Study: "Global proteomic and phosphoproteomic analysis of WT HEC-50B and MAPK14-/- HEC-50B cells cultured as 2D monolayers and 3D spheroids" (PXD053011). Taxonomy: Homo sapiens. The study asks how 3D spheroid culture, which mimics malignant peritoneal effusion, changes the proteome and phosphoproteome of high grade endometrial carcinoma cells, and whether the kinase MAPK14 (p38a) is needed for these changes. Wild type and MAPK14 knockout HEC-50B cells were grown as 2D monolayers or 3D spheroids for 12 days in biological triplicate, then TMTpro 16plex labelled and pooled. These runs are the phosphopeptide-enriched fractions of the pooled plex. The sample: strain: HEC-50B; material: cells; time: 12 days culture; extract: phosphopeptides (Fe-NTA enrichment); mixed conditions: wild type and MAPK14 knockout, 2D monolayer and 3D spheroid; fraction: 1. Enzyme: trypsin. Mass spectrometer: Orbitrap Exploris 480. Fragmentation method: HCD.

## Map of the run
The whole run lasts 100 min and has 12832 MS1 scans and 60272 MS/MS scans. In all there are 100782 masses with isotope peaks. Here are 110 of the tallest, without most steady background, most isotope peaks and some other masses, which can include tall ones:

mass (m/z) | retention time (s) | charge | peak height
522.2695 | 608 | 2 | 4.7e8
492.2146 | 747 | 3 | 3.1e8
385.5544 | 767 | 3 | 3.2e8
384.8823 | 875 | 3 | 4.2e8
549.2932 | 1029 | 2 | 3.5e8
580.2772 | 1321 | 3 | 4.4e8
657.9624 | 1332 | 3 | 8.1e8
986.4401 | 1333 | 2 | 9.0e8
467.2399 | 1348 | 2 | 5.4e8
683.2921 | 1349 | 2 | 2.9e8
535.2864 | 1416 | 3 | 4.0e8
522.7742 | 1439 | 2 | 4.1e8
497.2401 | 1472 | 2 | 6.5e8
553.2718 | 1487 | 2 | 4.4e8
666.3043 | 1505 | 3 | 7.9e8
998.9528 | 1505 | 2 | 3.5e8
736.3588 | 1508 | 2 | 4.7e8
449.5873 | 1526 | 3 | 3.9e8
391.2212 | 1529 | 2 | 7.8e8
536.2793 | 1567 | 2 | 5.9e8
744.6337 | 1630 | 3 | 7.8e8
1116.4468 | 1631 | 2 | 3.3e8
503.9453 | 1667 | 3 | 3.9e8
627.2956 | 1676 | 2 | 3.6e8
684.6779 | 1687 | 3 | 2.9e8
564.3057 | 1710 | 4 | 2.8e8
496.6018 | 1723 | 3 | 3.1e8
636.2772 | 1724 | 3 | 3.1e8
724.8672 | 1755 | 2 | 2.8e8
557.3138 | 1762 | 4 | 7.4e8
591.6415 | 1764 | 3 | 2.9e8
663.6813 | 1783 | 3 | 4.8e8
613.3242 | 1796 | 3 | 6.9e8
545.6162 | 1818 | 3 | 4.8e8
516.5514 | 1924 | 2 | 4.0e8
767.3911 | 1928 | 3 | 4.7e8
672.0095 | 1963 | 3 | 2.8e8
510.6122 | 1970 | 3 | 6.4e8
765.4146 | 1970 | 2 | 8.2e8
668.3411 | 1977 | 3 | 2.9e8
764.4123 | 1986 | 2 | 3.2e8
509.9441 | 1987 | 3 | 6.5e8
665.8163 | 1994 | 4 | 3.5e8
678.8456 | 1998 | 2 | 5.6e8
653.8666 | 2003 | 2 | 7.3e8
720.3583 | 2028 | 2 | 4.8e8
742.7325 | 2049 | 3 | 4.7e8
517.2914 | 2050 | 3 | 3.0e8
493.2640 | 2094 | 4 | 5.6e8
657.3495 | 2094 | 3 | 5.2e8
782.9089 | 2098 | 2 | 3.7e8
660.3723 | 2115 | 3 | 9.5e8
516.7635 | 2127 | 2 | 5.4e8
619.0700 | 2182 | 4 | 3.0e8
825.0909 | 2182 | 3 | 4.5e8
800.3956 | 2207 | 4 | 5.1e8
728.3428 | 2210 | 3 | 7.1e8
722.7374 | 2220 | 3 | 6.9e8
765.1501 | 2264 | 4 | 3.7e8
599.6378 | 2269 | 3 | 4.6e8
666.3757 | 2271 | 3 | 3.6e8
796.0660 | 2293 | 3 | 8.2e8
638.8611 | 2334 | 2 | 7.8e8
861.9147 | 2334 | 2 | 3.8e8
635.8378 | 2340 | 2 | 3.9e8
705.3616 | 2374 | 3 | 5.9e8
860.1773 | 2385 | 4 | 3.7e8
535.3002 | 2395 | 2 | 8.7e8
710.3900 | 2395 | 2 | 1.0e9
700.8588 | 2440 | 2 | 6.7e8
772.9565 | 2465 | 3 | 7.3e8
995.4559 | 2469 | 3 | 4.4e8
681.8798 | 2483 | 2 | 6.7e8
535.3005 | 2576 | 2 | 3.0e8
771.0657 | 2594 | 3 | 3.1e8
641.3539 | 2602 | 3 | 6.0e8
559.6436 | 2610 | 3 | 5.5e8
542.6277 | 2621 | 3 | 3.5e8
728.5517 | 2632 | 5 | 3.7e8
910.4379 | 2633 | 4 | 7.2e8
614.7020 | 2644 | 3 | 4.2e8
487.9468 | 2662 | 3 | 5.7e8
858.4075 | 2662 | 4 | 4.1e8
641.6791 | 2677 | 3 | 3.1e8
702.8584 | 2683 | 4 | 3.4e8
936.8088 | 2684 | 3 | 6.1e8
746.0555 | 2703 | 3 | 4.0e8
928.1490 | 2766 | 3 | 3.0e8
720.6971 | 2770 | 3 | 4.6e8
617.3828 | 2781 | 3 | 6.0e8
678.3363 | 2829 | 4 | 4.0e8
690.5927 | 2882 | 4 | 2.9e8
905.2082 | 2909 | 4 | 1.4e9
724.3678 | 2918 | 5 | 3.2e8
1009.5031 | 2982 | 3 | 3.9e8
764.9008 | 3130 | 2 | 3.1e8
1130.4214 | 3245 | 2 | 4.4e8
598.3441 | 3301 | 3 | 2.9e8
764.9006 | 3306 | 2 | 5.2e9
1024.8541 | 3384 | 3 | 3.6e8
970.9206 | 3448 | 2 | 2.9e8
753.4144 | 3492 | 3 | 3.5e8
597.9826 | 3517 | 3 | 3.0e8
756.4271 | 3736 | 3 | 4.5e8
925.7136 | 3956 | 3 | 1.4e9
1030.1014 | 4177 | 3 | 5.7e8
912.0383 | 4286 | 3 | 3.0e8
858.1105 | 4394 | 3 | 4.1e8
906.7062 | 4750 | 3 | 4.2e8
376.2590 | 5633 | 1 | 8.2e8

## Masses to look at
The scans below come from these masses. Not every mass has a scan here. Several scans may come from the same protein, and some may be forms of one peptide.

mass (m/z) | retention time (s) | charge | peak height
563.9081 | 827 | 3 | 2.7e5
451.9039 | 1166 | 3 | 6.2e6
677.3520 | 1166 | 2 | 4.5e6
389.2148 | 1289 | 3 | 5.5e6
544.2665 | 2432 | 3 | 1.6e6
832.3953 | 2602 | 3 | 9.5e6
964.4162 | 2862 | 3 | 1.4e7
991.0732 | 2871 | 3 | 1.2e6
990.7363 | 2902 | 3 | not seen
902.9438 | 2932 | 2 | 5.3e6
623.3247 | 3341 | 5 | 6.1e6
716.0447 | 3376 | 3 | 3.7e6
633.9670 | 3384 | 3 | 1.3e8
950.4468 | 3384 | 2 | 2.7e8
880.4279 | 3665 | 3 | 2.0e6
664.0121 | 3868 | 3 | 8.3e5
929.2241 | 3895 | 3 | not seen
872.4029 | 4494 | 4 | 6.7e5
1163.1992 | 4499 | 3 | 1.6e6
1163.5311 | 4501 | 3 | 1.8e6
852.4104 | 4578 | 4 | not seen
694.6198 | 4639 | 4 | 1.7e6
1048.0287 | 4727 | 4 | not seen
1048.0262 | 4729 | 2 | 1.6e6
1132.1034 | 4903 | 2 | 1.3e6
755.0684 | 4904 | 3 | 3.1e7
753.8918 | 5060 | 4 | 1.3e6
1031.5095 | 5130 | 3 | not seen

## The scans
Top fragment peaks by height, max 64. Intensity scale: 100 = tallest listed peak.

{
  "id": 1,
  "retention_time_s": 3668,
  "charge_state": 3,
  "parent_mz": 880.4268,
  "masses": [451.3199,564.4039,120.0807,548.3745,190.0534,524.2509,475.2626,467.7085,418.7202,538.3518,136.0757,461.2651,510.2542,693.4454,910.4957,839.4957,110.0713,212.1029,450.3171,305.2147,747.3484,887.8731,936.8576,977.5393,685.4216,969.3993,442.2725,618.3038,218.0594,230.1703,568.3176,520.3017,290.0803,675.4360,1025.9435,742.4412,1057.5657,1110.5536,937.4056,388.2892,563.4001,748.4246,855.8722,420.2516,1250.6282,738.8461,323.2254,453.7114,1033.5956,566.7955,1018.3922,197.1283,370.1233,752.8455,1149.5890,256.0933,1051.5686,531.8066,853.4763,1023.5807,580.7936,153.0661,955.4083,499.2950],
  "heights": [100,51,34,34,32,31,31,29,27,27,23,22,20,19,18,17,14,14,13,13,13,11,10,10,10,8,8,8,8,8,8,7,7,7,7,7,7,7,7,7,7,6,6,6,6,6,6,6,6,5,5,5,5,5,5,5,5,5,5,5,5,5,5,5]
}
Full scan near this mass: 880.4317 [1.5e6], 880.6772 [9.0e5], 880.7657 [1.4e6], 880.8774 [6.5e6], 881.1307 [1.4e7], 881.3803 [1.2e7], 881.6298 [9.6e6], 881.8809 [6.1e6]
Peak assignments: {"451.3199": "y1 +K(tmtpro)", "538.3518": "y2 +S", "685.4216": "y3 +F", "742.4412": "y4 +G", "839.4957": "y5 +P", "420.2516": "y5++", "442.2725": "b1 +(tmtpro)-H", "499.2950": "b2 +G", "467.7085": "b6++", "524.2509": "b7++ +I", "580.7936": "b8++ +I", "568.3176": "b3-H3PO4", "418.7202": "b6-H3PO4++", "475.2626": "b7-H3PO4++", "531.8066": "b8-H3PO4++", "212.1029": "int PN", "110.0713": "immonium H", "120.0807": "immonium F", "305.2147": "intact tag"}
ID: (tmtpro)-HGS(ph)GPNIILTGDSS(ph)PGFSK(tmtpro) - favoured; (tmtpro)-HGS(ph)GPNIILTGDS(ph)SPGFSK(tmtpro) - outside chance; (tmtpro)-HGS(ph)GPNIILT(ph)GDSSPGFSK(tmtpro) - outside chance
The fragments leave the site open.
Source protein: CREB-regulated transcription coactivator 2 (CRTC2, Q53ET0)

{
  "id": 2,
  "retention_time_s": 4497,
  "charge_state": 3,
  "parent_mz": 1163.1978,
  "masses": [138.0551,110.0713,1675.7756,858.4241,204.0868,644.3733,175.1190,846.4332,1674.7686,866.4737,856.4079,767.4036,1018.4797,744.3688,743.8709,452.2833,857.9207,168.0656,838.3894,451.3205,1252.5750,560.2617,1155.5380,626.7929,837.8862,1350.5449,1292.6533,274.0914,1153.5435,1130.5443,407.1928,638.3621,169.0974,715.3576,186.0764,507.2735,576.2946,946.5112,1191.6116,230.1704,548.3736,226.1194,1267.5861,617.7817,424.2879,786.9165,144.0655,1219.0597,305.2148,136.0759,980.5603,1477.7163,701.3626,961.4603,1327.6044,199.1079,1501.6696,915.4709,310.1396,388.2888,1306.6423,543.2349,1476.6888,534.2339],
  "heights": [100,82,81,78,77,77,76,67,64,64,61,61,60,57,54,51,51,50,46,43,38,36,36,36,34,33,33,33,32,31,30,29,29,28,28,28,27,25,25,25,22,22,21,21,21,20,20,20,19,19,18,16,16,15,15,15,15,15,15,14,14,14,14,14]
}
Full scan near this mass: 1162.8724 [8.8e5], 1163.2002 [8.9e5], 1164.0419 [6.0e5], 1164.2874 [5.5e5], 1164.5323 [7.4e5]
Peak assignments: {"175.1190": "y1 +R", "644.3733": "y5", "846.4332": "y7 +SD", "961.4603": "y8 +D", "1018.4797": "y9 +G", "1155.5380": "y10 +H", "1674.7686": "y15", "837.8862": "y15++", "452.2833": "b1 +(tmtpro)-F", "638.3621": "b2 +W", "767.4036": "b3 +E", "866.4737": "b4 +V", "1292.6533": "b8-H3PO4", "715.3576": "b9-H3PO4++", "743.8709": "b10-H3PO4++", "857.9207": "b12-H3PO4++", "424.2879": "a1", "199.1079": "int PT", "110.0713": "immonium H", "136.0759": "immonium Y", "305.2148": "intact tag", "744.3688": "b10-H3PO4++ M+1", "838.3894": "y15++ M+1", "858.4241": "b12-H3PO4++ M+1", "1675.7756": "y15 M+1"}
ID: (tmtpro)-FWEVIS(ph)DEHGIDPTGTYHGDSDLQLDR picked at isotope +1 - secure
Source protein: Tubulin beta chain (TUBB, P07437)

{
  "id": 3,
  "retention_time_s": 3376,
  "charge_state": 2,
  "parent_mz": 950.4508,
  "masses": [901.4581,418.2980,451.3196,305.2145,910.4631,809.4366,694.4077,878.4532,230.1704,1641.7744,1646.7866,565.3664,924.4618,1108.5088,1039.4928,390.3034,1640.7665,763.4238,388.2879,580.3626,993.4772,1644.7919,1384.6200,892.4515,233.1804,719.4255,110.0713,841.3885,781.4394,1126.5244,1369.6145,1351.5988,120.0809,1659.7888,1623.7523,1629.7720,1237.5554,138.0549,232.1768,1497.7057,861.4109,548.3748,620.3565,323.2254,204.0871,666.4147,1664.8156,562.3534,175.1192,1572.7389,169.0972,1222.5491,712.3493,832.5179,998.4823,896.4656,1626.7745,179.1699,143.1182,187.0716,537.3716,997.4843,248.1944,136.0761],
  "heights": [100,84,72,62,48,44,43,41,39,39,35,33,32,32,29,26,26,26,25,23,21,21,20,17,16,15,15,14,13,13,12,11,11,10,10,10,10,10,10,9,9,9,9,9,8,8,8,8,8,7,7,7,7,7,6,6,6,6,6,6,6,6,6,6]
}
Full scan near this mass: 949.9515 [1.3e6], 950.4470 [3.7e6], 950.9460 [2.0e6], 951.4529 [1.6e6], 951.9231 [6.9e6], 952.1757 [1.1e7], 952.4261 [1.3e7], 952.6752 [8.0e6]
Peak assignments: {"451.3196": "y1 +K(tmtpro)", "580.3626": "y2 +E", "861.4109": "y4 +S(ph)N", "418.2980": "b1 +(tmtpro)-L", "565.3664": "b2 +F", "694.4077": "b3 +E", "809.4366": "b4 +D", "924.4618": "b5 +D", "1039.4928": "b6 +D", "562.3534": "y2-H2O", "763.4238": "y4-H3PO4", "878.4532": "y5-H3PO4", "993.4772": "y6-H3PO4", "1237.5554": "y8-H3PO4", "1384.6200": "y9-H3PO4", "1108.5088": "b7-H3PO4", "1222.5491": "b8-H3PO4", "1351.5988": "b9-H3PO4", "390.3034": "a1", "537.3716": "a2", "666.4147": "a3", "781.4394": "a4", "896.4656": "a5", "901.4581": "precursor-H3PO4++", "120.0809": "immonium F", "305.2145": "intact tag"}
ID: (tmtpro)-LFEDDDS(ph)NEK(tmtpro) - secure
Source protein: 17S U2 SnRNP complex component HTATSF1 (HTATSF1, O43719)

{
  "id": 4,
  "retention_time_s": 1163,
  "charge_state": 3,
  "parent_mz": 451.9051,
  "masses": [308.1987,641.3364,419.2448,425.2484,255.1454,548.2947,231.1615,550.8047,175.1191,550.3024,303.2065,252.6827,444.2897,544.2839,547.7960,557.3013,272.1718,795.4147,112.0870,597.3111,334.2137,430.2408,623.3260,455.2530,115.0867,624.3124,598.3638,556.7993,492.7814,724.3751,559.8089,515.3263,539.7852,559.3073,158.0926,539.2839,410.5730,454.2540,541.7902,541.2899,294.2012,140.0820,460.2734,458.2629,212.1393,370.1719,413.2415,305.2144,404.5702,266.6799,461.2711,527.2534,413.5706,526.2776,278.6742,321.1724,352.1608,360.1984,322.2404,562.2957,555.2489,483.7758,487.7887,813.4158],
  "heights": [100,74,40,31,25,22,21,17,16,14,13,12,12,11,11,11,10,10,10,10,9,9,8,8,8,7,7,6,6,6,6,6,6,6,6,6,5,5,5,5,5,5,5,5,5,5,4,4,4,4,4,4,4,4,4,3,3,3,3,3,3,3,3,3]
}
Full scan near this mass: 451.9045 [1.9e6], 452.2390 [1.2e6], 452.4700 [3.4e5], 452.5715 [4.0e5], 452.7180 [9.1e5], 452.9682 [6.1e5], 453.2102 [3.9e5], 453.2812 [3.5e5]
Peak assignments: {"175.1191": "y1 +R", "272.1718": "y2 +P", "430.2408": "y4 +GT", "544.2839": "y5 +N", "641.3364": "y6 +P", "321.1724": "y6++", "231.1615": "b1++ +(tmtpro)-R", "266.6799": "b2++ +A", "158.0926": "y1-NH3", "255.1454": "y2-NH3", "526.2776": "y5-H2O", "527.2534": "y5-NH3", "623.3260": "y6-H2O", "624.3124": "y6-NH3", "724.3751": "y7-H3PO4", "795.4147": "y8-H3PO4", "515.3263": "b2-NH3", "308.1987": "b3-H3PO4++", "492.7814": "b7-H3PO4++", "419.2448": "precursor-H3PO4+++", "370.1719": "int PNGT", "112.0870": "immonium R-NH3", "305.2144": "intact tag"}
ID: (tmtpro)-RAT(ph)PNGTPR - secure
Source protein: Ras-related GTP-binding protein D (RRAGD, Q9NQL2)

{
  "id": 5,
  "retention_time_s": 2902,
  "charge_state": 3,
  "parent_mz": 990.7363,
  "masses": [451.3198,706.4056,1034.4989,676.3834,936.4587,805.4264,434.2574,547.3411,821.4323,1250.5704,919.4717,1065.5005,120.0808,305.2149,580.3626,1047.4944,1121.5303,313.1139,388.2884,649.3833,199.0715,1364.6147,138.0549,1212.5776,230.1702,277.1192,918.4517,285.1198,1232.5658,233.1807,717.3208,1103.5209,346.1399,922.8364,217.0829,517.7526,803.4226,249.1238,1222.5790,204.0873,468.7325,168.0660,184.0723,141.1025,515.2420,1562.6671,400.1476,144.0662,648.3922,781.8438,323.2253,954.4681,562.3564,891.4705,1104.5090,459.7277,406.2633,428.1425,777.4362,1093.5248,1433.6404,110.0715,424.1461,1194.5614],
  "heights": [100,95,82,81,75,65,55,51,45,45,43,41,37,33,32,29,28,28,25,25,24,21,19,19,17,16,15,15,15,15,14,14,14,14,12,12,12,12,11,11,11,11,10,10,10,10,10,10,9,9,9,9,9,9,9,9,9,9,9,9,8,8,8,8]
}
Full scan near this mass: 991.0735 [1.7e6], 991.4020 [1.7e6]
Peak assignments: {"451.3198": "y1 +K(tmtpro)", "580.3626": "y2 +E", "434.2574": "b1 +(tmtpro)-E", "547.3411": "b2 +L", "676.3834": "b3 +E", "805.4264": "b4 +E", "919.4717": "b5 +N", "1034.4989": "b6 +D", "1121.5303": "b7 +S", "1250.5704": "b8 +E", "1364.6147": "b9 +N", "562.3564": "y2-H2O", "649.3833": "y3-H3PO4", "706.4056": "y4-H3PO4", "821.4323": "y5-H3PO4", "936.4587": "y6-H3PO4", "468.7325": "y6-H3PO4++", "1065.5005": "y7-H3PO4", "1212.5776": "y8-H3PO4", "1103.5209": "b7-H2O", "1104.5090": "b7-NH3", "1232.5658": "b8-H2O", "1433.6404": "b10-H3PO4", "1562.6671": "b11-H3PO4", "406.2633": "a1", "648.3922": "a3", "777.4362": "a4", "891.4705": "a5", "1222.5790": "a8", "199.0715": "int SE-H2O", "217.0829": "int SE", "249.1238": "int EF-CO", "277.1192": "int EF", "120.0808": "immonium F", "305.2149": "intact tag"}
ID: (tmtpro)-ELEENDSENS(ph)EFEDDGS(ph)EK(tmtpro) - secure
Source protein: 17S U2 SnRNP complex component HTATSF1 (HTATSF1, O43719)

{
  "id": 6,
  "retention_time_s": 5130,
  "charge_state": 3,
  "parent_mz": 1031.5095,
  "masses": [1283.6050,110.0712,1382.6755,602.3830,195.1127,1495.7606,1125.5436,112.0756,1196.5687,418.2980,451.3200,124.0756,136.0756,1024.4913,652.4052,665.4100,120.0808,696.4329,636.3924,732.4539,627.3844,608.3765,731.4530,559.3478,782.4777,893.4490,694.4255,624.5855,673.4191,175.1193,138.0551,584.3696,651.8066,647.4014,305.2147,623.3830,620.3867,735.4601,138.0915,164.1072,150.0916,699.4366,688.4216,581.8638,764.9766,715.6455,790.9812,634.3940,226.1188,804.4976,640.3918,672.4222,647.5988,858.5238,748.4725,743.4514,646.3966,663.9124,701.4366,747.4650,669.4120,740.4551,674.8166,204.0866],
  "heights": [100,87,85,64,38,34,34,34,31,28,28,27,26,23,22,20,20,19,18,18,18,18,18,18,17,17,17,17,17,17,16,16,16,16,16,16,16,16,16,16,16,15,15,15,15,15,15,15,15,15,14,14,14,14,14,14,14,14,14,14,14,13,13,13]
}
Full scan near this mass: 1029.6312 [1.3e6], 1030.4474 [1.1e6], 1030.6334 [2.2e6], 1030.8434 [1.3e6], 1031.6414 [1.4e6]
Peak assignments: {"175.1193": "y1 +R", "893.4490": "y8", "1024.4913": "y9 +M", "1125.5436": "y10 +T", "1196.5687": "y11 +A", "1283.6050": "y12 +S", "1382.6755": "y13 +V", "1495.7606": "y14 +L", "418.2980": "b1 +(tmtpro)-L", "620.3867": "b3 +TT", "602.3830": "b3-H2O", "699.4366": "b4-H2O", "110.0712": "immonium H", "136.0756": "immonium Y", "305.2147": "intact tag"}
ID: (tmtpro)-LTTPT(ph)YGDLNHLVSATMSGVTTC(cam)LR - uncertain; (tmtpro)-LTT(ph)PTYGDLNHLVSATMSGVTTC(cam)LR - outside chance; (tmtpro)-LTTPTY(ph)GDLNHLVSATMSGVTTC(cam)LR - outside chance
The fragments leave the site open.
Source protein: Tubulin beta chain (TUBB, P07437) (or a close relative)

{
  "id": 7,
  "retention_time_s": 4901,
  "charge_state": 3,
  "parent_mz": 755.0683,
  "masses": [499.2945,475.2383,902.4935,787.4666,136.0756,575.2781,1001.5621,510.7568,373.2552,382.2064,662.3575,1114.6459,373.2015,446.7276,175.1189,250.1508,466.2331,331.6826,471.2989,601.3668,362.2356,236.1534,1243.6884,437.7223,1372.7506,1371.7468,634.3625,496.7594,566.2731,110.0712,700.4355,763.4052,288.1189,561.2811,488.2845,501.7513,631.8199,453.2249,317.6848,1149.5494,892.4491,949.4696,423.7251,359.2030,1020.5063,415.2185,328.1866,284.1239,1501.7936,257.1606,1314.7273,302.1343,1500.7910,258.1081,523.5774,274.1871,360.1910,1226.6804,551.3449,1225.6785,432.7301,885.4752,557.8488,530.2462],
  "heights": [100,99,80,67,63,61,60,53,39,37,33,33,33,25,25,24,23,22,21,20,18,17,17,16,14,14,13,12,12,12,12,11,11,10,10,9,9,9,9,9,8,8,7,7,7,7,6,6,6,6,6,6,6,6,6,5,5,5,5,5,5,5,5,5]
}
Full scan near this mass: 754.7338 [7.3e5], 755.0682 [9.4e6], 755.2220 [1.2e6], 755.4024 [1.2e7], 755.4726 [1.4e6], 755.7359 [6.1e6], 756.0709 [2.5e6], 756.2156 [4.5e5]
Peak assignments: {"175.1189": "y1 +R", "274.1871": "y2 +V", "373.2552": "y3 +V", "488.2845": "y4 +D", "601.3668": "y5 +L", "700.4355": "y6 +V", "787.4666": "y7 +S", "902.4935": "y8 +D", "1001.5621": "y9 +V", "1114.6459": "y10 +L", "1243.6884": "y11 +E", "1314.7273": "y12 +A", "1371.7468": "y13 +G", "1500.7910": "y14 +E", "362.2356": "b1 +(tmtpro)-G", "499.2945": "b2 +H", "250.1508": "b2++", "662.3575": "b3 +Y", "331.6826": "b3++", "763.4052": "b4 +T", "382.2064": "b4++", "892.4491": "b5 +E", "446.7276": "b5++", "949.4696": "b6 +G", "475.2383": "b6++", "1020.5063": "b7 +A", "510.7568": "b7++", "1149.5494": "b8 +E", "575.2781": "b8++", "631.8199": "b9++ +L", "257.1606": "y2-NH3", "885.4752": "y8-NH3", "1225.6785": "y11-H2O", "373.2015": "b4-H2O++", "437.7223": "b5-H2O++", "466.2331": "b6-H2O++", "501.7513": "b7-H2O++", "566.2731": "b8-H2O++", "471.2989": "a2", "634.3625": "a3", "258.1081": "int EGA", "284.1239": "int VDS-H2O", "288.1189": "int TEG", "302.1343": "int VDS", "328.1866": "int LVD", "415.2185": "int LVDS", "110.0712": "immonium H", "136.0756": "immonium Y", "1226.6804": "y11-H2O M+1", "1372.7506": "y13 M+1", "1501.7936": "y14 M+1"}
ID: (tmtpro)-GHYTEGAELVDSVLDVVR - secure
Source protein: Tubulin beta chain (TUBB, P07437) (or a close relative)

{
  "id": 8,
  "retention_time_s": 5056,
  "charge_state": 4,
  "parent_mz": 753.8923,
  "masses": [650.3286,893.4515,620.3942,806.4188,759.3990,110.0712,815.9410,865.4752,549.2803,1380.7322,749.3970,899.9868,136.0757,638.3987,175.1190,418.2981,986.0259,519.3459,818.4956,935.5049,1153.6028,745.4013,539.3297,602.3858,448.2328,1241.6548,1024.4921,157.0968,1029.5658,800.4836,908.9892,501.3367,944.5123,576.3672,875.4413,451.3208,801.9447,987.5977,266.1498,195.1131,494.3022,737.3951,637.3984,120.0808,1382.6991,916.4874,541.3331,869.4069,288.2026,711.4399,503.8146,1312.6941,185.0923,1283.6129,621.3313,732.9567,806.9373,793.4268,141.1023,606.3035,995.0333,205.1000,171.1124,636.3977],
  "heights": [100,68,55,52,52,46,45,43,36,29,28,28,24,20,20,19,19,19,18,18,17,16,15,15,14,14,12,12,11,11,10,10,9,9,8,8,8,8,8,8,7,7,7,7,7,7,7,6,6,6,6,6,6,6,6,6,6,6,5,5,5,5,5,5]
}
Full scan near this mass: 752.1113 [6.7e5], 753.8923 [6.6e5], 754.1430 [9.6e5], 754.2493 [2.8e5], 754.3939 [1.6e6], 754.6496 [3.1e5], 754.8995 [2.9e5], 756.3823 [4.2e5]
Peak assignments: {"175.1190": "y1 +R", "288.2026": "y2 +L", "448.2328": "y3 +C(cam)", "549.2803": "y4 +T", "650.3286": "y5 +T", "749.3970": "y6 +V", "806.4188": "y7 +G", "893.4515": "y8 +S", "1024.4921": "y9 +M", "1283.6129": "y12 +SAT", "418.2981": "b1 +(tmtpro)-L", "519.3459": "b2 +T", "620.3942": "b3 +T", "818.4956": "b5 +PT", "1153.6028": "b8 +YGD", "1380.7322": "b10 +LN", "759.3990": "b11++ +H", "815.9410": "b12++ +L", "865.4752": "b13++ +V", "908.9892": "b14++ +S", "944.5123": "b15++ +A", "995.0333": "b16++ +T", "875.4413": "y8-H2O", "501.3367": "b2-H2O", "602.3858": "b3-H2O", "800.4836": "b5-H2O", "806.9373": "b12-H2O++", "899.9868": "b14-H2O++", "935.5049": "b15-H2O++", "986.0259": "b16-H2O++", "157.0968": "int GV", "110.0712": "immonium H", "136.0757": "immonium Y"}
ID: (tmtpro)-LTTPTYGDLNHLVSATMSGVTTC(cam)LR - secure
Source protein: Tubulin beta chain (TUBB, P07437) (or a close relative)

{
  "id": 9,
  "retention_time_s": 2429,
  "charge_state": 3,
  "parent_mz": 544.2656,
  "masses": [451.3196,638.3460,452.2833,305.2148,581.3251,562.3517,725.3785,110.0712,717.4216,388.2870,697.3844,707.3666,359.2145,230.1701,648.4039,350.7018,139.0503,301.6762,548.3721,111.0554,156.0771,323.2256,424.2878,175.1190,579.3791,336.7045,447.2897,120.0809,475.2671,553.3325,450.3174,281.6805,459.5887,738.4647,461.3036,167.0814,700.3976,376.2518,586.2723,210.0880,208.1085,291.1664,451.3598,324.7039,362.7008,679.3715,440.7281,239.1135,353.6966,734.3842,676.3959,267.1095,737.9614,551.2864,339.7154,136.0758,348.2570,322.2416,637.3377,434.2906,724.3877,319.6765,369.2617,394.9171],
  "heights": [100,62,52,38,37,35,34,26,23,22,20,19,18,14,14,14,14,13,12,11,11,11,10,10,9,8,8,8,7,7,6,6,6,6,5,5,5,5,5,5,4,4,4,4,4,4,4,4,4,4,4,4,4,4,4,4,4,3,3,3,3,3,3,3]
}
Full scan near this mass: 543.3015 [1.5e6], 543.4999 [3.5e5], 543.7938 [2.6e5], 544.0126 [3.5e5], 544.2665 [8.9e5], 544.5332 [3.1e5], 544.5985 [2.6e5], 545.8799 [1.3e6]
Peak assignments: {"451.3196": "y1 +K(tmtpro)", "579.3791": "y2 +Q", "452.2833": "b1 +(tmtpro)-F", "581.3251": "b2 +E", "638.3460": "b3 +G", "725.3785": "b4 +S", "434.2906": "y1-NH3", "562.3517": "y2-NH3", "281.6805": "y2-NH3++", "648.4039": "y3-H3PO4", "324.7039": "y3-H3PO4++", "707.3666": "b4-H2O", "424.2878": "a1", "553.3325": "a2", "697.3844": "a4", "120.0809": "immonium F", "305.2148": "intact tag"}
ID: (tmtpro)-FEGSC(cam)S(ph)QK(tmtpro) - secure
Source protein: 17S U2 SnRNP complex component HTATSF1 (HTATSF1, O43719)

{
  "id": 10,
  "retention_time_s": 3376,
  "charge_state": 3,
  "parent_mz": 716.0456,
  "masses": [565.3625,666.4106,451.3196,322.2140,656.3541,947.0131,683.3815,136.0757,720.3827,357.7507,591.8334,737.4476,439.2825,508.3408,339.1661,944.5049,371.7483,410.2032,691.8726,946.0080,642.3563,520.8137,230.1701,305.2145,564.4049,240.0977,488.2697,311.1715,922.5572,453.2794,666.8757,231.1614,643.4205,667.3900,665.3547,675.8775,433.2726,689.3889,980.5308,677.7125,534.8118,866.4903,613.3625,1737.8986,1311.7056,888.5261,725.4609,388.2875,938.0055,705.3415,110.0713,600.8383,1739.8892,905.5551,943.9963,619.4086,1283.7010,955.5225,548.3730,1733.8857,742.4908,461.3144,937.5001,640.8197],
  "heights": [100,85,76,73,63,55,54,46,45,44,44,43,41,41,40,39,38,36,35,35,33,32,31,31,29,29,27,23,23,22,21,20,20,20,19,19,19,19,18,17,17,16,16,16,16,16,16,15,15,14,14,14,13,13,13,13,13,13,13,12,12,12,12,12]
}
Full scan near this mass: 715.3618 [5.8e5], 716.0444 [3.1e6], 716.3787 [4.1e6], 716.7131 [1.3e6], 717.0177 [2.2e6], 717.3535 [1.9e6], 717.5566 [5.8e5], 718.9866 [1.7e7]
Peak assignments: {"451.3196": "y1 +K(tmtpro)", "508.3408": "y2 +G", "565.3625": "y3 +G", "666.4106": "y4 +T", "737.4476": "y5 +A", "866.4903": "y6 +E", "980.5308": "y7 +N", "461.3144": "b1 +(tmtpro)-R", "231.1614": "b1++", "640.8197": "b7++", "705.3415": "b8++ +E", "643.4205": "b3-H3PO4", "322.2140": "b3-H3PO4++", "742.4908": "b4-H3PO4", "371.7483": "b4-H3PO4++", "905.5551": "b5-H3PO4", "453.2794": "b5-H3PO4++", "534.8118": "b6-H3PO4++", "591.8334": "b7-H3PO4++", "1311.7056": "b8-H3PO4", "656.3541": "b8-H3PO4++", "691.8726": "b9-H3PO4++", "683.3815": "precursor-H3PO4+++", "136.0757": "immonium Y", "305.2145": "intact tag"}
ID: (tmtpro)-RIS(ph)VYYNEATGGK(tmtpro) - secure
Source protein: Tubulin beta chain (TUBB, P07437)

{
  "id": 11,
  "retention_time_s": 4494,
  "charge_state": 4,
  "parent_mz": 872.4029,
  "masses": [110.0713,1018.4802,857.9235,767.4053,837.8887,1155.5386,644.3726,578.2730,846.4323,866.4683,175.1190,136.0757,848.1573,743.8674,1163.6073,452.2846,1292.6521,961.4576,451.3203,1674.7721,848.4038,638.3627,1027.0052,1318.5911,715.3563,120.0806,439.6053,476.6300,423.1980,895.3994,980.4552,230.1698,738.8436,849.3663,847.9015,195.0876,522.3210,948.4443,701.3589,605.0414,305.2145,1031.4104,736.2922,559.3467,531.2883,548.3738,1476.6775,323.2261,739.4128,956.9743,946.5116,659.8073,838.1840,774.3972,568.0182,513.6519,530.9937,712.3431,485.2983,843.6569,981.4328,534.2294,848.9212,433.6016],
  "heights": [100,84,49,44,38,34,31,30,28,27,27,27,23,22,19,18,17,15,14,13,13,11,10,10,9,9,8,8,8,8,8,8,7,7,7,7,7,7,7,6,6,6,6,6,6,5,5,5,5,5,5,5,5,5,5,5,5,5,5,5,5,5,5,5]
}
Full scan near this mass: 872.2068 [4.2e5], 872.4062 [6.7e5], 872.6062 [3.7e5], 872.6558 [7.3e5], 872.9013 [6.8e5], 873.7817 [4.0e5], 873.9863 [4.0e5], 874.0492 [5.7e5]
Peak assignments: {"175.1190": "y1 +R", "531.2883": "y4 +QLD", "644.3726": "y5 +L", "846.4323": "y7 +SD", "961.4576": "y8 +D", "1018.4802": "y9 +G", "1155.5386": "y10 +H", "578.2730": "y10++", "1318.5911": "y11 +Y", "659.8073": "y11++", "1476.6775": "y13 +GT", "738.8436": "y13++", "1674.7721": "y15 +PT", "837.8887": "y15++", "895.3994": "y16++ +D", "980.4552": "y18++ +GI", "452.2846": "b1 +(tmtpro)-F", "638.3627": "b2 +W", "767.4053": "b3 +E", "866.4683": "b4 +V", "1163.6073": "b7-H3PO4", "1292.6521": "b8-H3PO4", "715.3563": "b9-H3PO4++", "743.8674": "b10-H3PO4++", "857.9235": "b12-H3PO4++", "956.9743": "b14-H3PO4++", "739.4128": "a3", "847.9015": "precursor-H3PO4++++", "195.0876": "int HG", "423.1980": "int HGID", "110.0713": "immonium H", "120.0806": "immonium F", "136.0757": "immonium Y", "305.2145": "intact tag", "848.1573": "precursor-H3PO4++++ M+1", "848.4038": "precursor-H3PO4++++ M+2"}
ID: (tmtpro)-FWEVIS(ph)DEHGIDPTGTYHGDSDLQLDR - secure
Source protein: Tubulin beta chain (TUBB, P07437)

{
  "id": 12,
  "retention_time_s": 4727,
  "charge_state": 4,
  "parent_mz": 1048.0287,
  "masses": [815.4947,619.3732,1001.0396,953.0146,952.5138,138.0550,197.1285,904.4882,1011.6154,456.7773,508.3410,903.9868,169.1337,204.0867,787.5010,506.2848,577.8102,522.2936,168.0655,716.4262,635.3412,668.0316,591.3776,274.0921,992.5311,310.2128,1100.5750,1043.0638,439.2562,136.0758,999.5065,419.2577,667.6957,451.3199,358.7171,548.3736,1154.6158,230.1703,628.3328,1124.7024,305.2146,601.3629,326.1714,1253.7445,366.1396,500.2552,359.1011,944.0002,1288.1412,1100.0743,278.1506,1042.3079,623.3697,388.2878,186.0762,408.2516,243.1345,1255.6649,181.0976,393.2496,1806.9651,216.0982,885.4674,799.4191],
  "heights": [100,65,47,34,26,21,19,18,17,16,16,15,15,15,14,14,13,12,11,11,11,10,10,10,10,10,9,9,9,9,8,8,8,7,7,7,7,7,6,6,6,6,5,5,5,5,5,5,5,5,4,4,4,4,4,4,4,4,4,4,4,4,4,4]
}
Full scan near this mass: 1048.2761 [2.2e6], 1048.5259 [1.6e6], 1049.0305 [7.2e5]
Peak assignments: {"451.3199": "y1 +K(tmtpro)", "508.3410": "y2 +G", "623.3697": "y3 +D", "1154.6158": "y7", "577.8102": "y7++", "1255.6649": "y8 +T", "628.3328": "y8++", "1806.9651": "y13", "903.9868": "y13++", "952.5138": "y14++ +P", "635.3412": "y14+++", "1001.0396": "y15++ +P", "667.6957": "y15+++", "419.2577": "b1 +(tmtpro)-N", "506.2848": "b2 +S", "619.3732": "b3 +L", "716.4262": "b4 +P", "815.4947": "b5 +V", "1011.6154": "b7 +PV", "1124.7024": "b8 +L", "1253.7445": "b9 +E", "944.0002": "y14-NH3++", "992.5311": "y15-NH3++", "1100.0743": "y17-H3PO4++", "601.3629": "b3-H2O", "591.3776": "a3", "787.5010": "a5", "169.1337": "int PV-CO", "197.1285": "int PV", "216.0982": "int NT", "243.1345": "int LE", "310.2128": "int LPV", "393.2496": "int PVPV", "439.2562": "int PVLE", "136.0758": "immonium Y", "305.2146": "intact tag", "668.0316": "y15+++ M+1", "904.4882": "y13++ M+1", "953.0146": "y14++ M+1", "1100.5750": "y17-H3PO4++ M+1"}
ID: (tmtpro)-NSLPVPVLETYNTC(cam)DT(ph)PPPLNNLTPYRDDGK(tmtpro) - favoured; (tmtpro)-NSLPVPVLETY(ph)NTC(cam)DTPPPLNNLTPYRDDGK(tmtpro) - outside chance; (tmtpro)-NSLPVPVLET(ph)YNTC(cam)DTPPPLNNLTPYRDDGK(tmtpro) - outside chance
The fragments leave the site open.
Source protein: Actin-binding protein WASF2 (WASF2, Q9Y6W5)

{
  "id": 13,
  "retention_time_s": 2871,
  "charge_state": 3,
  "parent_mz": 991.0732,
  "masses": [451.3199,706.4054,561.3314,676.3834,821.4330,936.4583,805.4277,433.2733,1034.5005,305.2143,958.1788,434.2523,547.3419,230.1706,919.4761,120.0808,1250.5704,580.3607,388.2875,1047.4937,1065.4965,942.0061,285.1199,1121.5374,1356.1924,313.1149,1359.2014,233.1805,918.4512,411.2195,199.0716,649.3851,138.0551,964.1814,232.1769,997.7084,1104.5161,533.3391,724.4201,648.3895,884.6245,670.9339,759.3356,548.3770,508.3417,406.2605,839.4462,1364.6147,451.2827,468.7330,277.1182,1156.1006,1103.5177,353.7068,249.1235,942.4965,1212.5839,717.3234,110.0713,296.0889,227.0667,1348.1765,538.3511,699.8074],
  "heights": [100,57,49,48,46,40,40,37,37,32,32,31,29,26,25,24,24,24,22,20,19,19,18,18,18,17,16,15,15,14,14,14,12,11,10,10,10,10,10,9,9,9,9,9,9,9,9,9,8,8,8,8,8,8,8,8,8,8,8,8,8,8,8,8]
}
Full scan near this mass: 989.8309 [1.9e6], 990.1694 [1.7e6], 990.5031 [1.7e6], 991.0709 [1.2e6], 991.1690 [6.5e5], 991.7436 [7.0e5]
Peak assignments: {"451.3199": "y1 +K(tmtpro)", "580.3607": "y2 +E", "547.3419": "b2 +(tmtpro)-EL", "676.3834": "b3 +E", "805.4277": "b4 +E", "919.4761": "b5 +N", "1034.5005": "b6 +D", "1121.5374": "b7 +S", "1250.5704": "b8 +E", "1364.6147": "b9 +N", "649.3851": "y3-H3PO4", "706.4054": "y4-H3PO4", "353.7068": "y4-H3PO4++", "821.4330": "y5-H3PO4", "411.2195": "y5-H3PO4++", "936.4583": "y6-H3PO4", "468.7330": "y6-H3PO4++", "1065.4965": "y7-H3PO4", "1103.5177": "b7-H2O", "406.2605": "a1", "648.3895": "a3", "249.1235": "int EF-CO", "277.1182": "int EF", "120.0808": "immonium F", "305.2143": "intact tag", "1104.5161": "b7-H2O M+1"}
ID: (tmtpro)-ELEENDSENS(ph)EFEDDGS(ph)EK(tmtpro) picked at isotope +1 - secure
Source protein: 17S U2 SnRNP complex component HTATSF1 (HTATSF1, O43719)

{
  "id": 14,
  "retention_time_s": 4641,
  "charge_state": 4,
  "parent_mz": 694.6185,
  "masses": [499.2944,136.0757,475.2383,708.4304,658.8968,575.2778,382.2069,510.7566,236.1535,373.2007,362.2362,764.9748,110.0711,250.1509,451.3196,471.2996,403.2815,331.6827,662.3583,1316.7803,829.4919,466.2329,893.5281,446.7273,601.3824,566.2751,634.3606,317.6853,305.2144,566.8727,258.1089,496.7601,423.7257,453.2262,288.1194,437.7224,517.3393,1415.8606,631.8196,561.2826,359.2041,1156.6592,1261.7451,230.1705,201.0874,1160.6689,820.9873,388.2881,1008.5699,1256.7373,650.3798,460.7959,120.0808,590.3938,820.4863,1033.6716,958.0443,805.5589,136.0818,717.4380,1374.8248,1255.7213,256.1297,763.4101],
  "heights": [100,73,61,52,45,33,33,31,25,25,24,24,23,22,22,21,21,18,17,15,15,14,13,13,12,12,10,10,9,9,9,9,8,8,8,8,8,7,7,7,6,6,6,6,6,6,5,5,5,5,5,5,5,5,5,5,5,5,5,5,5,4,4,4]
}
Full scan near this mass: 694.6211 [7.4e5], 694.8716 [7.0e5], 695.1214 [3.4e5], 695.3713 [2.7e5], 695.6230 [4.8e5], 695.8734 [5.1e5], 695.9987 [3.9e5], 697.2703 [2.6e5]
Compared with scan 7, the neutral mass is about 512.26 Da heavier. Shared peaks include that scan's b3++, b4, b4++, b5++, b6++, b7++, b8++ and b9++.
Peak assignments: {"451.3196": "y1 +K(tmtpro)", "805.5589": "y4 +VVR", "403.2815": "y4++", "460.7959": "y5++ +D", "1033.6716": "y6 +L", "517.3393": "y6++", "566.8727": "y7++ +V", "362.2362": "b1 +(tmtpro)-G", "499.2944": "b2 +H", "250.1509": "b2++", "662.3583": "b3 +Y", "331.6827": "b3++", "763.4101": "b4 +T", "382.2069": "b4++", "446.7273": "b5++ +E", "475.2383": "b6++ +G", "510.7566": "b7++ +A", "575.2778": "b8++ +E", "631.8196": "b9++ +L", "590.3938": "y2-NH3", "601.3824": "y8-H3PO4++", "1316.7803": "y9-H3PO4", "658.8968": "y9-H3PO4++", "1415.8606": "y10-H3PO4", "708.4304": "y10-H3PO4++", "764.9748": "y11-H3PO4++", "829.4919": "y12-H3PO4++", "893.5281": "y14-H3PO4++", "958.0443": "y15-H3PO4++", "1008.5699": "y16-H3PO4++", "373.2007": "b4-H2O++", "437.7224": "b5-H2O++", "466.2329": "b6-H2O++", "566.2751": "b8-H2O++", "471.2996": "a2", "634.3606": "a3", "201.0874": "int AE", "258.1089": "int EGA", "288.1194": "int TEG", "110.0711": "immonium H", "136.0757": "immonium Y", "305.2144": "intact tag"}
ID: (tmtpro)-GHYTEGAELVDS(ph)VLDVVRK(tmtpro) - secure
Source protein: Tubulin beta chain (TUBB, P07437) (or a close relative)

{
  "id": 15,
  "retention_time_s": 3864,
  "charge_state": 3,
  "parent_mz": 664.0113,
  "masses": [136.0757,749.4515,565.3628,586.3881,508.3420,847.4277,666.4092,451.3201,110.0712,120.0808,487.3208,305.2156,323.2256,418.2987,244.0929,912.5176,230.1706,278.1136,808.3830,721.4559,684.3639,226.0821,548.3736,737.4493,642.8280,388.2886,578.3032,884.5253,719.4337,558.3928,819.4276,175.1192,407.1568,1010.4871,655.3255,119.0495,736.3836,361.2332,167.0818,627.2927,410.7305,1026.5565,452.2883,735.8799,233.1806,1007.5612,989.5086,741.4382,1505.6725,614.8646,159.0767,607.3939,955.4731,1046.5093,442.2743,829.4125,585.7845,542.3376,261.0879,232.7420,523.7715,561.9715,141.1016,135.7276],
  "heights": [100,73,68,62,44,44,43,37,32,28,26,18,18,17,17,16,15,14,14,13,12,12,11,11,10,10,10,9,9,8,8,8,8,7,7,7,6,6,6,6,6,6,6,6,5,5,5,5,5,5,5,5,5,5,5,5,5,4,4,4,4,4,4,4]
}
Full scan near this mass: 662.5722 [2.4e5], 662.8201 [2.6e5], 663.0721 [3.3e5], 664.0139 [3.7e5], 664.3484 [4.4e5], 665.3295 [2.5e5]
Compared with scan 10, the neutral mass is about 156.10 Da lighter. Recurring here: that scan's y1, y2, y3, y4 and y5.
Peak assignments: {"451.3201": "y1 +K(tmtpro)", "508.3420": "y2 +G", "565.3628": "y3 +G", "666.4092": "y4 +T", "737.4493": "y5 +A", "418.2987": "b1 +(tmtpro)-I", "684.3639": "b3 +S(ph)V", "847.4277": "b4 +Y", "1010.4871": "b5 +Y", "719.4337": "y5-H2O", "487.3208": "b2-H3PO4", "586.3881": "b3-H3PO4", "749.4515": "b4-H3PO4", "829.4125": "b4-H2O", "912.5176": "b5-H3PO4", "1026.5565": "b6-H3PO4", "159.0767": "int TG", "226.0821": "int NE-H2O", "244.0929": "int NE", "278.1136": "int YN", "407.1568": "int YNE", "136.0757": "immonium Y", "305.2156": "intact tag"}
ID: (tmtpro)-IS(ph)VYYNEATGGK(tmtpro) - secure
Source protein: Tubulin beta chain (TUBB, P07437)

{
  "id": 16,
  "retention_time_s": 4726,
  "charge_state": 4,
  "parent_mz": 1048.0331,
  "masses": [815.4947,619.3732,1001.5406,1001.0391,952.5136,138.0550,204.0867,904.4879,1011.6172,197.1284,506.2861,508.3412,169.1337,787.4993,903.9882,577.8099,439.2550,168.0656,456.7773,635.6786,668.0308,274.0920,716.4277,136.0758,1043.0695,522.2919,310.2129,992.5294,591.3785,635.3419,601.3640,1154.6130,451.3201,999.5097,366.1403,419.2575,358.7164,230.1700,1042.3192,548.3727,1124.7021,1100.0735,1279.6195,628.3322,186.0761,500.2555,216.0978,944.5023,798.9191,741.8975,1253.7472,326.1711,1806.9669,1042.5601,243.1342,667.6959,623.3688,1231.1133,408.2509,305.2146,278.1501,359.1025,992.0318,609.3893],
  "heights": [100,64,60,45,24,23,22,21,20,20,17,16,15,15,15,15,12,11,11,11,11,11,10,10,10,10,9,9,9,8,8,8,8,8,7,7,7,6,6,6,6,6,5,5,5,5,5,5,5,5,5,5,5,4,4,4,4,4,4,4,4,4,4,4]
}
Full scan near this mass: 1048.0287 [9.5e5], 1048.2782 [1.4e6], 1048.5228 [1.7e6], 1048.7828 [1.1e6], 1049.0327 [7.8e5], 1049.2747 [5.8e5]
Peak assignments: {"451.3201": "y1 +K(tmtpro)", "508.3412": "y2 +G", "623.3688": "y3 +D", "1154.6130": "y7", "577.8099": "y7++", "628.3322": "y8++ +T", "741.8975": "y10++ +NL", "798.9191": "y11++ +N", "1806.9669": "y13 +PL", "903.9882": "y13++", "952.5136": "y14++ +P", "635.3419": "y14+++", "1001.0391": "y15++ +P", "667.6959": "y15+++", "419.2575": "b1 +(tmtpro)-N", "506.2861": "b2 +S", "619.3732": "b3 +L", "716.4277": "b4 +P", "815.4947": "b5 +V", "1011.6172": "b7 +PV", "1124.7021": "b8 +L", "1253.7472": "b9 +E", "992.0318": "y15-H2O++", "992.5294": "y15-NH3++", "1042.5601": "y16-H3PO4++", "1100.0735": "y17-H3PO4++", "601.3640": "b3-H2O", "591.3785": "a3", "787.4993": "a5", "169.1337": "int PV-CO", "197.1284": "int PV", "216.0978": "int NT", "243.1342": "int LE", "310.2129": "int LPV", "439.2550": "int PVLE", "136.0758": "immonium Y", "305.2146": "intact tag", "635.6786": "y14+++ M+1", "904.4879": "y13++ M+1", "1001.5406": "y15++ M+1", "1043.0695": "y16-H3PO4++ M+1"}
ID: (tmtpro)-NSLPVPVLETYNTC(cam)DT(ph)PPPLNNLTPYRDDGK(tmtpro) - probable
Source protein: Actin-binding protein WASF2 (WASF2, Q9Y6W5)

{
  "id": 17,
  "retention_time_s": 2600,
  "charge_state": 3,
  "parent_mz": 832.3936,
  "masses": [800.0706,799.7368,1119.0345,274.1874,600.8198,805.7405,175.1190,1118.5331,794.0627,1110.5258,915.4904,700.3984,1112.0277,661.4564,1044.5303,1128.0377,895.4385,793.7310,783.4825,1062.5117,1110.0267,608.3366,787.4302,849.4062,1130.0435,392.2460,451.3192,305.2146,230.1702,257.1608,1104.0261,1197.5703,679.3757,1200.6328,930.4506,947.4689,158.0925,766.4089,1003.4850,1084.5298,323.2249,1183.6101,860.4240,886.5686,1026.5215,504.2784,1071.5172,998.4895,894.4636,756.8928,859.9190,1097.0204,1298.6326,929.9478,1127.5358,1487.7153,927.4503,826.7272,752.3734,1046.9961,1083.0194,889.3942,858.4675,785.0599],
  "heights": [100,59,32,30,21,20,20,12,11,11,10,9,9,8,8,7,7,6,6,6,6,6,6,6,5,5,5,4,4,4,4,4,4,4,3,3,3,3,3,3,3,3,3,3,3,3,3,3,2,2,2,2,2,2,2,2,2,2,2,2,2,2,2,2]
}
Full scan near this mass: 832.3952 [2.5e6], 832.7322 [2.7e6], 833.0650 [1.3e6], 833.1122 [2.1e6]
Peak assignments: {"175.1190": "y1 +R", "274.1874": "y2 +V", "504.2784": "y4 +TE", "700.3984": "y6 +PV", "787.4302": "y7 +S", "858.4675": "y8 +A", "915.4904": "y9 +G", "1044.5303": "y10 +E", "1200.6328": "y11 +R", "600.8198": "y11++", "752.3734": "y14++ +STD", "859.9190": "y16++ +SQ", "895.4385": "y17++ +A", "392.2460": "b1 +(tmtpro)-S", "158.0925": "y1-NH3", "257.1608": "y2-NH3", "1026.5215": "y10-H2O", "1183.6101": "y11-NH3", "1298.6326": "y12-NH3", "929.9478": "y18-H3PO4++", "1003.4850": "y19-H3PO4++", "608.3366": "b3-H3PO4", "679.3757": "b4-H3PO4", "766.4089": "b5-H3PO4", "894.4636": "b6-H3PO4", "1197.5703": "b9-H3PO4", "849.4062": "b14-H3PO4++", "889.3942": "b14-H2O++", "947.4689": "b16-H3PO4++", "1062.5117": "b18-H3PO4++", "799.7368": "precursor-H3PO4+++", "826.7272": "precursor-NH3+++", "305.2146": "intact tag", "800.0706": "precursor-H3PO4+++ M+1", "860.4240": "y16++ M+1", "930.4506": "y18-H3PO4++ M+1"}
ID: (tmtpro)-SFS(ph)ASQSTDREGASPVTEVR - secure
Source protein: Zinc finger and BTB domain-containing protein 21 (ZBTB21, Q9ULJ3)

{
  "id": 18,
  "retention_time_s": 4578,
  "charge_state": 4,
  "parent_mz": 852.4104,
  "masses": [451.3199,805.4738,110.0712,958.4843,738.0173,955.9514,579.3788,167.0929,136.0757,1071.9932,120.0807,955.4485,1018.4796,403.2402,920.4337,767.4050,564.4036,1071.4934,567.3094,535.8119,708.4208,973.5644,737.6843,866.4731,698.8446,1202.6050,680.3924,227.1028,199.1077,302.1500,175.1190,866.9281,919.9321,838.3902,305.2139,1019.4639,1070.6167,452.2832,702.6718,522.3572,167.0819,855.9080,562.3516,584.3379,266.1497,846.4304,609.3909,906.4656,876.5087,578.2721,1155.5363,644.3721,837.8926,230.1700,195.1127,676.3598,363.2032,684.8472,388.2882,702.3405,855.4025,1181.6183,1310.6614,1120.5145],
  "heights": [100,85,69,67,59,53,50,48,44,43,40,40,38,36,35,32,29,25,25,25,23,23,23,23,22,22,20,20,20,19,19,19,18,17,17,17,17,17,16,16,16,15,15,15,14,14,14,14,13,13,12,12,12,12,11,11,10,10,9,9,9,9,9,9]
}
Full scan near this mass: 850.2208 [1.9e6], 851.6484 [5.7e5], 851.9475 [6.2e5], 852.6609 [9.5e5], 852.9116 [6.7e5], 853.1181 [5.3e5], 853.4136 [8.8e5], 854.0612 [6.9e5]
Relative to scan 11, this peptide measures about 79.97 Da lighter. Recurring here: scan 11's b4, y1, y5, y7, y9, y10, y10++ and y15++.
Peak assignments: {"175.1190": "y1 +R", "266.1497": "y4++ +QLD", "644.3721": "y5 +L", "846.4304": "y7 +SD", "1018.4796": "y9 +GD", "1155.5363": "y10 +H", "578.2721": "y10++", "837.8926": "y15++", "452.2832": "b1 +(tmtpro)-F", "767.4050": "b3 +WE", "866.4731": "b4 +V", "1181.6183": "b7 +ISD", "1310.6614": "b8 +E", "866.9281": "b12++", "110.0712": "immonium H", "120.0807": "immonium F", "136.0757": "immonium Y", "305.2139": "intact tag", "838.3902": "y15++ M+1"}
ID: (tmtpro)-FWEVISDEHGIDPTGTYHGDSDLQLDR - probable
Source protein: Tubulin beta chain (TUBB, P07437)

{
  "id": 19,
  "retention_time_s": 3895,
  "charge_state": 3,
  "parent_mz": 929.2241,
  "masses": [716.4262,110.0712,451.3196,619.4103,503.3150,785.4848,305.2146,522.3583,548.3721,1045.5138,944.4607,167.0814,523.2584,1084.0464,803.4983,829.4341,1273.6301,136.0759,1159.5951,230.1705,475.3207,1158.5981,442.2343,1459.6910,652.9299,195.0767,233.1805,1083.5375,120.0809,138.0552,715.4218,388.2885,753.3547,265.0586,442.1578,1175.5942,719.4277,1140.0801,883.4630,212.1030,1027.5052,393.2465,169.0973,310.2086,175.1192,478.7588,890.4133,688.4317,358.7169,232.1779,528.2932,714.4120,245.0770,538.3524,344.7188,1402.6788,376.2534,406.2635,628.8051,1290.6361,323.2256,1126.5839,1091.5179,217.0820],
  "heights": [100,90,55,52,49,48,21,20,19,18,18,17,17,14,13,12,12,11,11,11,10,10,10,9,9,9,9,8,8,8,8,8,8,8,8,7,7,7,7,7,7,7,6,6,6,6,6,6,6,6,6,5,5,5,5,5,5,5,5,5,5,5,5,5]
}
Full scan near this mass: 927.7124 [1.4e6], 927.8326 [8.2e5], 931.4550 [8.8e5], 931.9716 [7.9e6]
Peak assignments: none
ID: no peptide assigned

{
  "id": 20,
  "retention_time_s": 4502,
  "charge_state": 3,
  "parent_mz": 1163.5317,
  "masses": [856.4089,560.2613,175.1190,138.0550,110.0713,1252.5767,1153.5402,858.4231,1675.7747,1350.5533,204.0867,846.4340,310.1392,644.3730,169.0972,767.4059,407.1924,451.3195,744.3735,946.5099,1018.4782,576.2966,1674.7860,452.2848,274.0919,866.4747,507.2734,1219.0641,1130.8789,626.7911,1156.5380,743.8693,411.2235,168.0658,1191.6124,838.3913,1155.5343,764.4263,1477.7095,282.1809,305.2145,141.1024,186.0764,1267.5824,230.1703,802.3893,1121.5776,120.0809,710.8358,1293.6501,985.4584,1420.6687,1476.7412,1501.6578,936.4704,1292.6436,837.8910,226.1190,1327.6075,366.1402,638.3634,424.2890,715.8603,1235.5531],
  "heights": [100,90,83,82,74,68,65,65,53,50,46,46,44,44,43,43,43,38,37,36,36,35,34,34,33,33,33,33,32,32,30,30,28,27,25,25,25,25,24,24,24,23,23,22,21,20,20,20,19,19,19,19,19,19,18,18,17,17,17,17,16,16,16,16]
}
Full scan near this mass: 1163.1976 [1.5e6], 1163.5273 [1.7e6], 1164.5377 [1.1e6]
Peak assignments: {"175.1190": "y1 +R", "644.3730": "y5", "846.4340": "y7 +SD", "1018.4782": "y9 +GD", "1155.5343": "y10 +H", "1674.7860": "y15", "837.8910": "y15++", "452.2848": "b1 +(tmtpro)-F", "638.3634": "b2 +W", "767.4059": "b3 +E", "866.4747": "b4 +V", "1292.6436": "b8-H3PO4", "743.8693": "b10-H3PO4++", "424.2890": "a1", "110.0713": "immonium H", "120.0809": "immonium F", "305.2145": "intact tag", "744.3735": "b10-H3PO4++ M+1", "838.3913": "y15++ M+1", "1156.5380": "y10 M+1", "1293.6501": "b8-H3PO4 M+1"}
ID: (tmtpro)-FWEVIS(ph)DEHGIDPTGTYHGDSDLQLDR picked at isotope +2 - probable
Source protein: Tubulin beta chain (TUBB, P07437)

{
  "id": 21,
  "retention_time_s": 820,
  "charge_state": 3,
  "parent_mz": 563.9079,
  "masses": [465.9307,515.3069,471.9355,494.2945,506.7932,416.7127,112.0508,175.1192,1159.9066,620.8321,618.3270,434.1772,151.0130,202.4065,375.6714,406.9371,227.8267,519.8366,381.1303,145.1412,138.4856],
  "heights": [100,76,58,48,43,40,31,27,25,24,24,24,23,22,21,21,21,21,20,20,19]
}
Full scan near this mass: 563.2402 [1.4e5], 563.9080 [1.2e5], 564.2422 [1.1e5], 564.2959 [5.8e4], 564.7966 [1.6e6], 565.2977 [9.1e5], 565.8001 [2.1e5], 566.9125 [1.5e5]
Peak assignments: none
ID: unidentified

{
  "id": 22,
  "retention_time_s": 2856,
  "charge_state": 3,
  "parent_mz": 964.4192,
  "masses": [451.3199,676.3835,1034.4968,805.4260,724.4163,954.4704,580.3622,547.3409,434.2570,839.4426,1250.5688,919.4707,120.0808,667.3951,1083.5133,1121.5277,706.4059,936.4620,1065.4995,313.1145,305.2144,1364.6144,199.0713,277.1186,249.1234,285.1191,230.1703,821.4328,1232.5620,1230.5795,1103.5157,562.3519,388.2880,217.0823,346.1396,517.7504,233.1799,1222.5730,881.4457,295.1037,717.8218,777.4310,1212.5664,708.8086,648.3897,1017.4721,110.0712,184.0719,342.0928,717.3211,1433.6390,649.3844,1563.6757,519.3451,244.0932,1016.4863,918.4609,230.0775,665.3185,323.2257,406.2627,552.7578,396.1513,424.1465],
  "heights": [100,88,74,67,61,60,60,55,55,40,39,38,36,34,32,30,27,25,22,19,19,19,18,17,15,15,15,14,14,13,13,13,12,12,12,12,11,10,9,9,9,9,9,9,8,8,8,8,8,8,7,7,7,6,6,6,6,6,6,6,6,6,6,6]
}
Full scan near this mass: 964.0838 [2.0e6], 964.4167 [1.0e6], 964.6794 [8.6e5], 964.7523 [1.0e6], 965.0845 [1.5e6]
Peak assignments: {"451.3199": "y1 +K(tmtpro)", "580.3622": "y2 +E", "667.3951": "y3 +S", "724.4163": "y4 +G", "839.4426": "y5 +D", "954.4704": "y6 +D", "1083.5133": "y7 +E", "1230.5795": "y8 +F", "434.2570": "b1 +(tmtpro)-E", "547.3409": "b2 +L", "676.3835": "b3 +E", "805.4260": "b4 +E", "919.4707": "b5 +N", "1034.4968": "b6 +D", "1121.5277": "b7 +S", "1250.5688": "b8 +E", "1364.6144": "b9 +N", "562.3519": "y2-H2O", "649.3844": "y3-H2O", "706.4059": "y4-H2O", "821.4328": "y5-H2O", "936.4620": "y6-H2O", "1065.4995": "y7-H2O", "1212.5664": "y8-H2O", "1016.4863": "b6-H2O", "1017.4721": "b6-NH3", "1103.5157": "b7-H2O", "1232.5620": "b8-H2O", "1433.6390": "b10-H3PO4", "406.2627": "a1", "519.3451": "a2", "648.3897": "a3", "777.4310": "a4", "1222.5730": "a8", "199.0713": "int SE-H2O", "217.0823": "int SE", "230.0775": "int ND", "244.0932": "int EN", "249.1234": "int EF-CO", "277.1186": "int EF", "120.0808": "immonium F", "305.2144": "intact tag"}
ID: (tmtpro)-ELEENDSENS(ph)EFEDDGSEK(tmtpro) picked at isotope +1 - secure
Source protein: 17S U2 SnRNP complex component HTATSF1 (HTATSF1, O43719)

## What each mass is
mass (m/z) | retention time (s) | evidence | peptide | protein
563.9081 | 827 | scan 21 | unknown | -
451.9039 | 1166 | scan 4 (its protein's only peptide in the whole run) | (tmtpro)-RAT(ph)PNGTPR | RRAGD (rests on one peptide)
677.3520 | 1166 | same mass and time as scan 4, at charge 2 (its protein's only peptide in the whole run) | (tmtpro)-RAT(ph)PNGTPR | RRAGD (rests on one peptide)
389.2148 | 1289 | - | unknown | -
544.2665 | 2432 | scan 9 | (tmtpro)-FEGSC(cam)S(ph)QK(tmtpro) | HTATSF1
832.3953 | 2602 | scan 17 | (tmtpro)-SFS(ph)ASQSTDREGASPVTEVR | ZBTB21
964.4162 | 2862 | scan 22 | (tmtpro)-ELEENDSENS(ph)EFEDDGSEK(tmtpro) picked at isotope +1 | HTATSF1
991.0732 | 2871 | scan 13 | (tmtpro)-ELEENDSENS(ph)EFEDDGS(ph)EK(tmtpro) picked at isotope +1 | HTATSF1
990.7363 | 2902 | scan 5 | (tmtpro)-ELEENDSENS(ph)EFEDDGS(ph)EK(tmtpro) | HTATSF1
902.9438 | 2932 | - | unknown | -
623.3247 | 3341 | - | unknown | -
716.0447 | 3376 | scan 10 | (tmtpro)-RIS(ph)VYYNEATGGK(tmtpro) | TUBB
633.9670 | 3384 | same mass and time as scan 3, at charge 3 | (tmtpro)-LFEDDDS(ph)NEK(tmtpro) | HTATSF1
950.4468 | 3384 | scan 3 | (tmtpro)-LFEDDDS(ph)NEK(tmtpro) | HTATSF1
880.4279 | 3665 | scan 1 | (tmtpro)-HGS(ph)GPNIILTGDSS(ph)PGFSK(tmtpro) (site uncertain) | CRTC2
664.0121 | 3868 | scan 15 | (tmtpro)-IS(ph)VYYNEATGGK(tmtpro) | TUBB
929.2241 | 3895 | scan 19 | unknown | -
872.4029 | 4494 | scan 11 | (tmtpro)-FWEVIS(ph)DEHGIDPTGTYHGDSDLQLDR | TUBB
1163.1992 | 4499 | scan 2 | (tmtpro)-FWEVIS(ph)DEHGIDPTGTYHGDSDLQLDR picked at isotope +1 | TUBB
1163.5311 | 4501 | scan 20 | (tmtpro)-FWEVIS(ph)DEHGIDPTGTYHGDSDLQLDR picked at isotope +2 | TUBB
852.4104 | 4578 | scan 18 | (tmtpro)-FWEVISDEHGIDPTGTYHGDSDLQLDR | TUBB
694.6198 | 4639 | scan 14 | (tmtpro)-GHYTEGAELVDS(ph)VLDVVRK(tmtpro) | TUBB (or a close relative)
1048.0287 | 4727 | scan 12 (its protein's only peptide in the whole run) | (tmtpro)-NSLPVPVLETYNTC(cam)DT(ph)PPPLNNLTPYRDDGK(tmtpro) (site uncertain) | WASF2 (rests on one peptide)
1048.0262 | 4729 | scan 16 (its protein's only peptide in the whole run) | (tmtpro)-NSLPVPVLETYNTC(cam)DT(ph)PPPLNNLTPYRDDGK(tmtpro) | WASF2 (rests on one peptide)
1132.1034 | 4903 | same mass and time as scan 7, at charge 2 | (tmtpro)-GHYTEGAELVDSVLDVVR | TUBB (or a close relative)
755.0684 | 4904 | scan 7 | (tmtpro)-GHYTEGAELVDSVLDVVR | TUBB (or a close relative)
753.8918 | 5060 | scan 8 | (tmtpro)-LTTPTYGDLNHLVSATMSGVTTC(cam)LR | TUBB (or a close relative)
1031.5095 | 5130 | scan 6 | (tmtpro)-LTTPT(ph)YGDLNHLVSATMSGVTTC(cam)LR (site uncertain) | TUBB (or a close relative)

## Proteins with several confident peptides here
- Scans 2, 6, 7, 8, 10, 11, 14, 15, 18 and 20: 6 peptides of Tubulin beta chain (TUBB, P07437). These scans cover residues 20-58, 104-122 and 217-241 of its 444 residues. 3 of the peptides could also come from a close relative.
- Scans 3, 5, 9, 13 and 22: 3 peptides of 17S U2 SnRNP complex component HTATSF1 (HTATSF1, O43719). These scans cover residues 476-483, 591-609 and 696-705 of its 755 residues.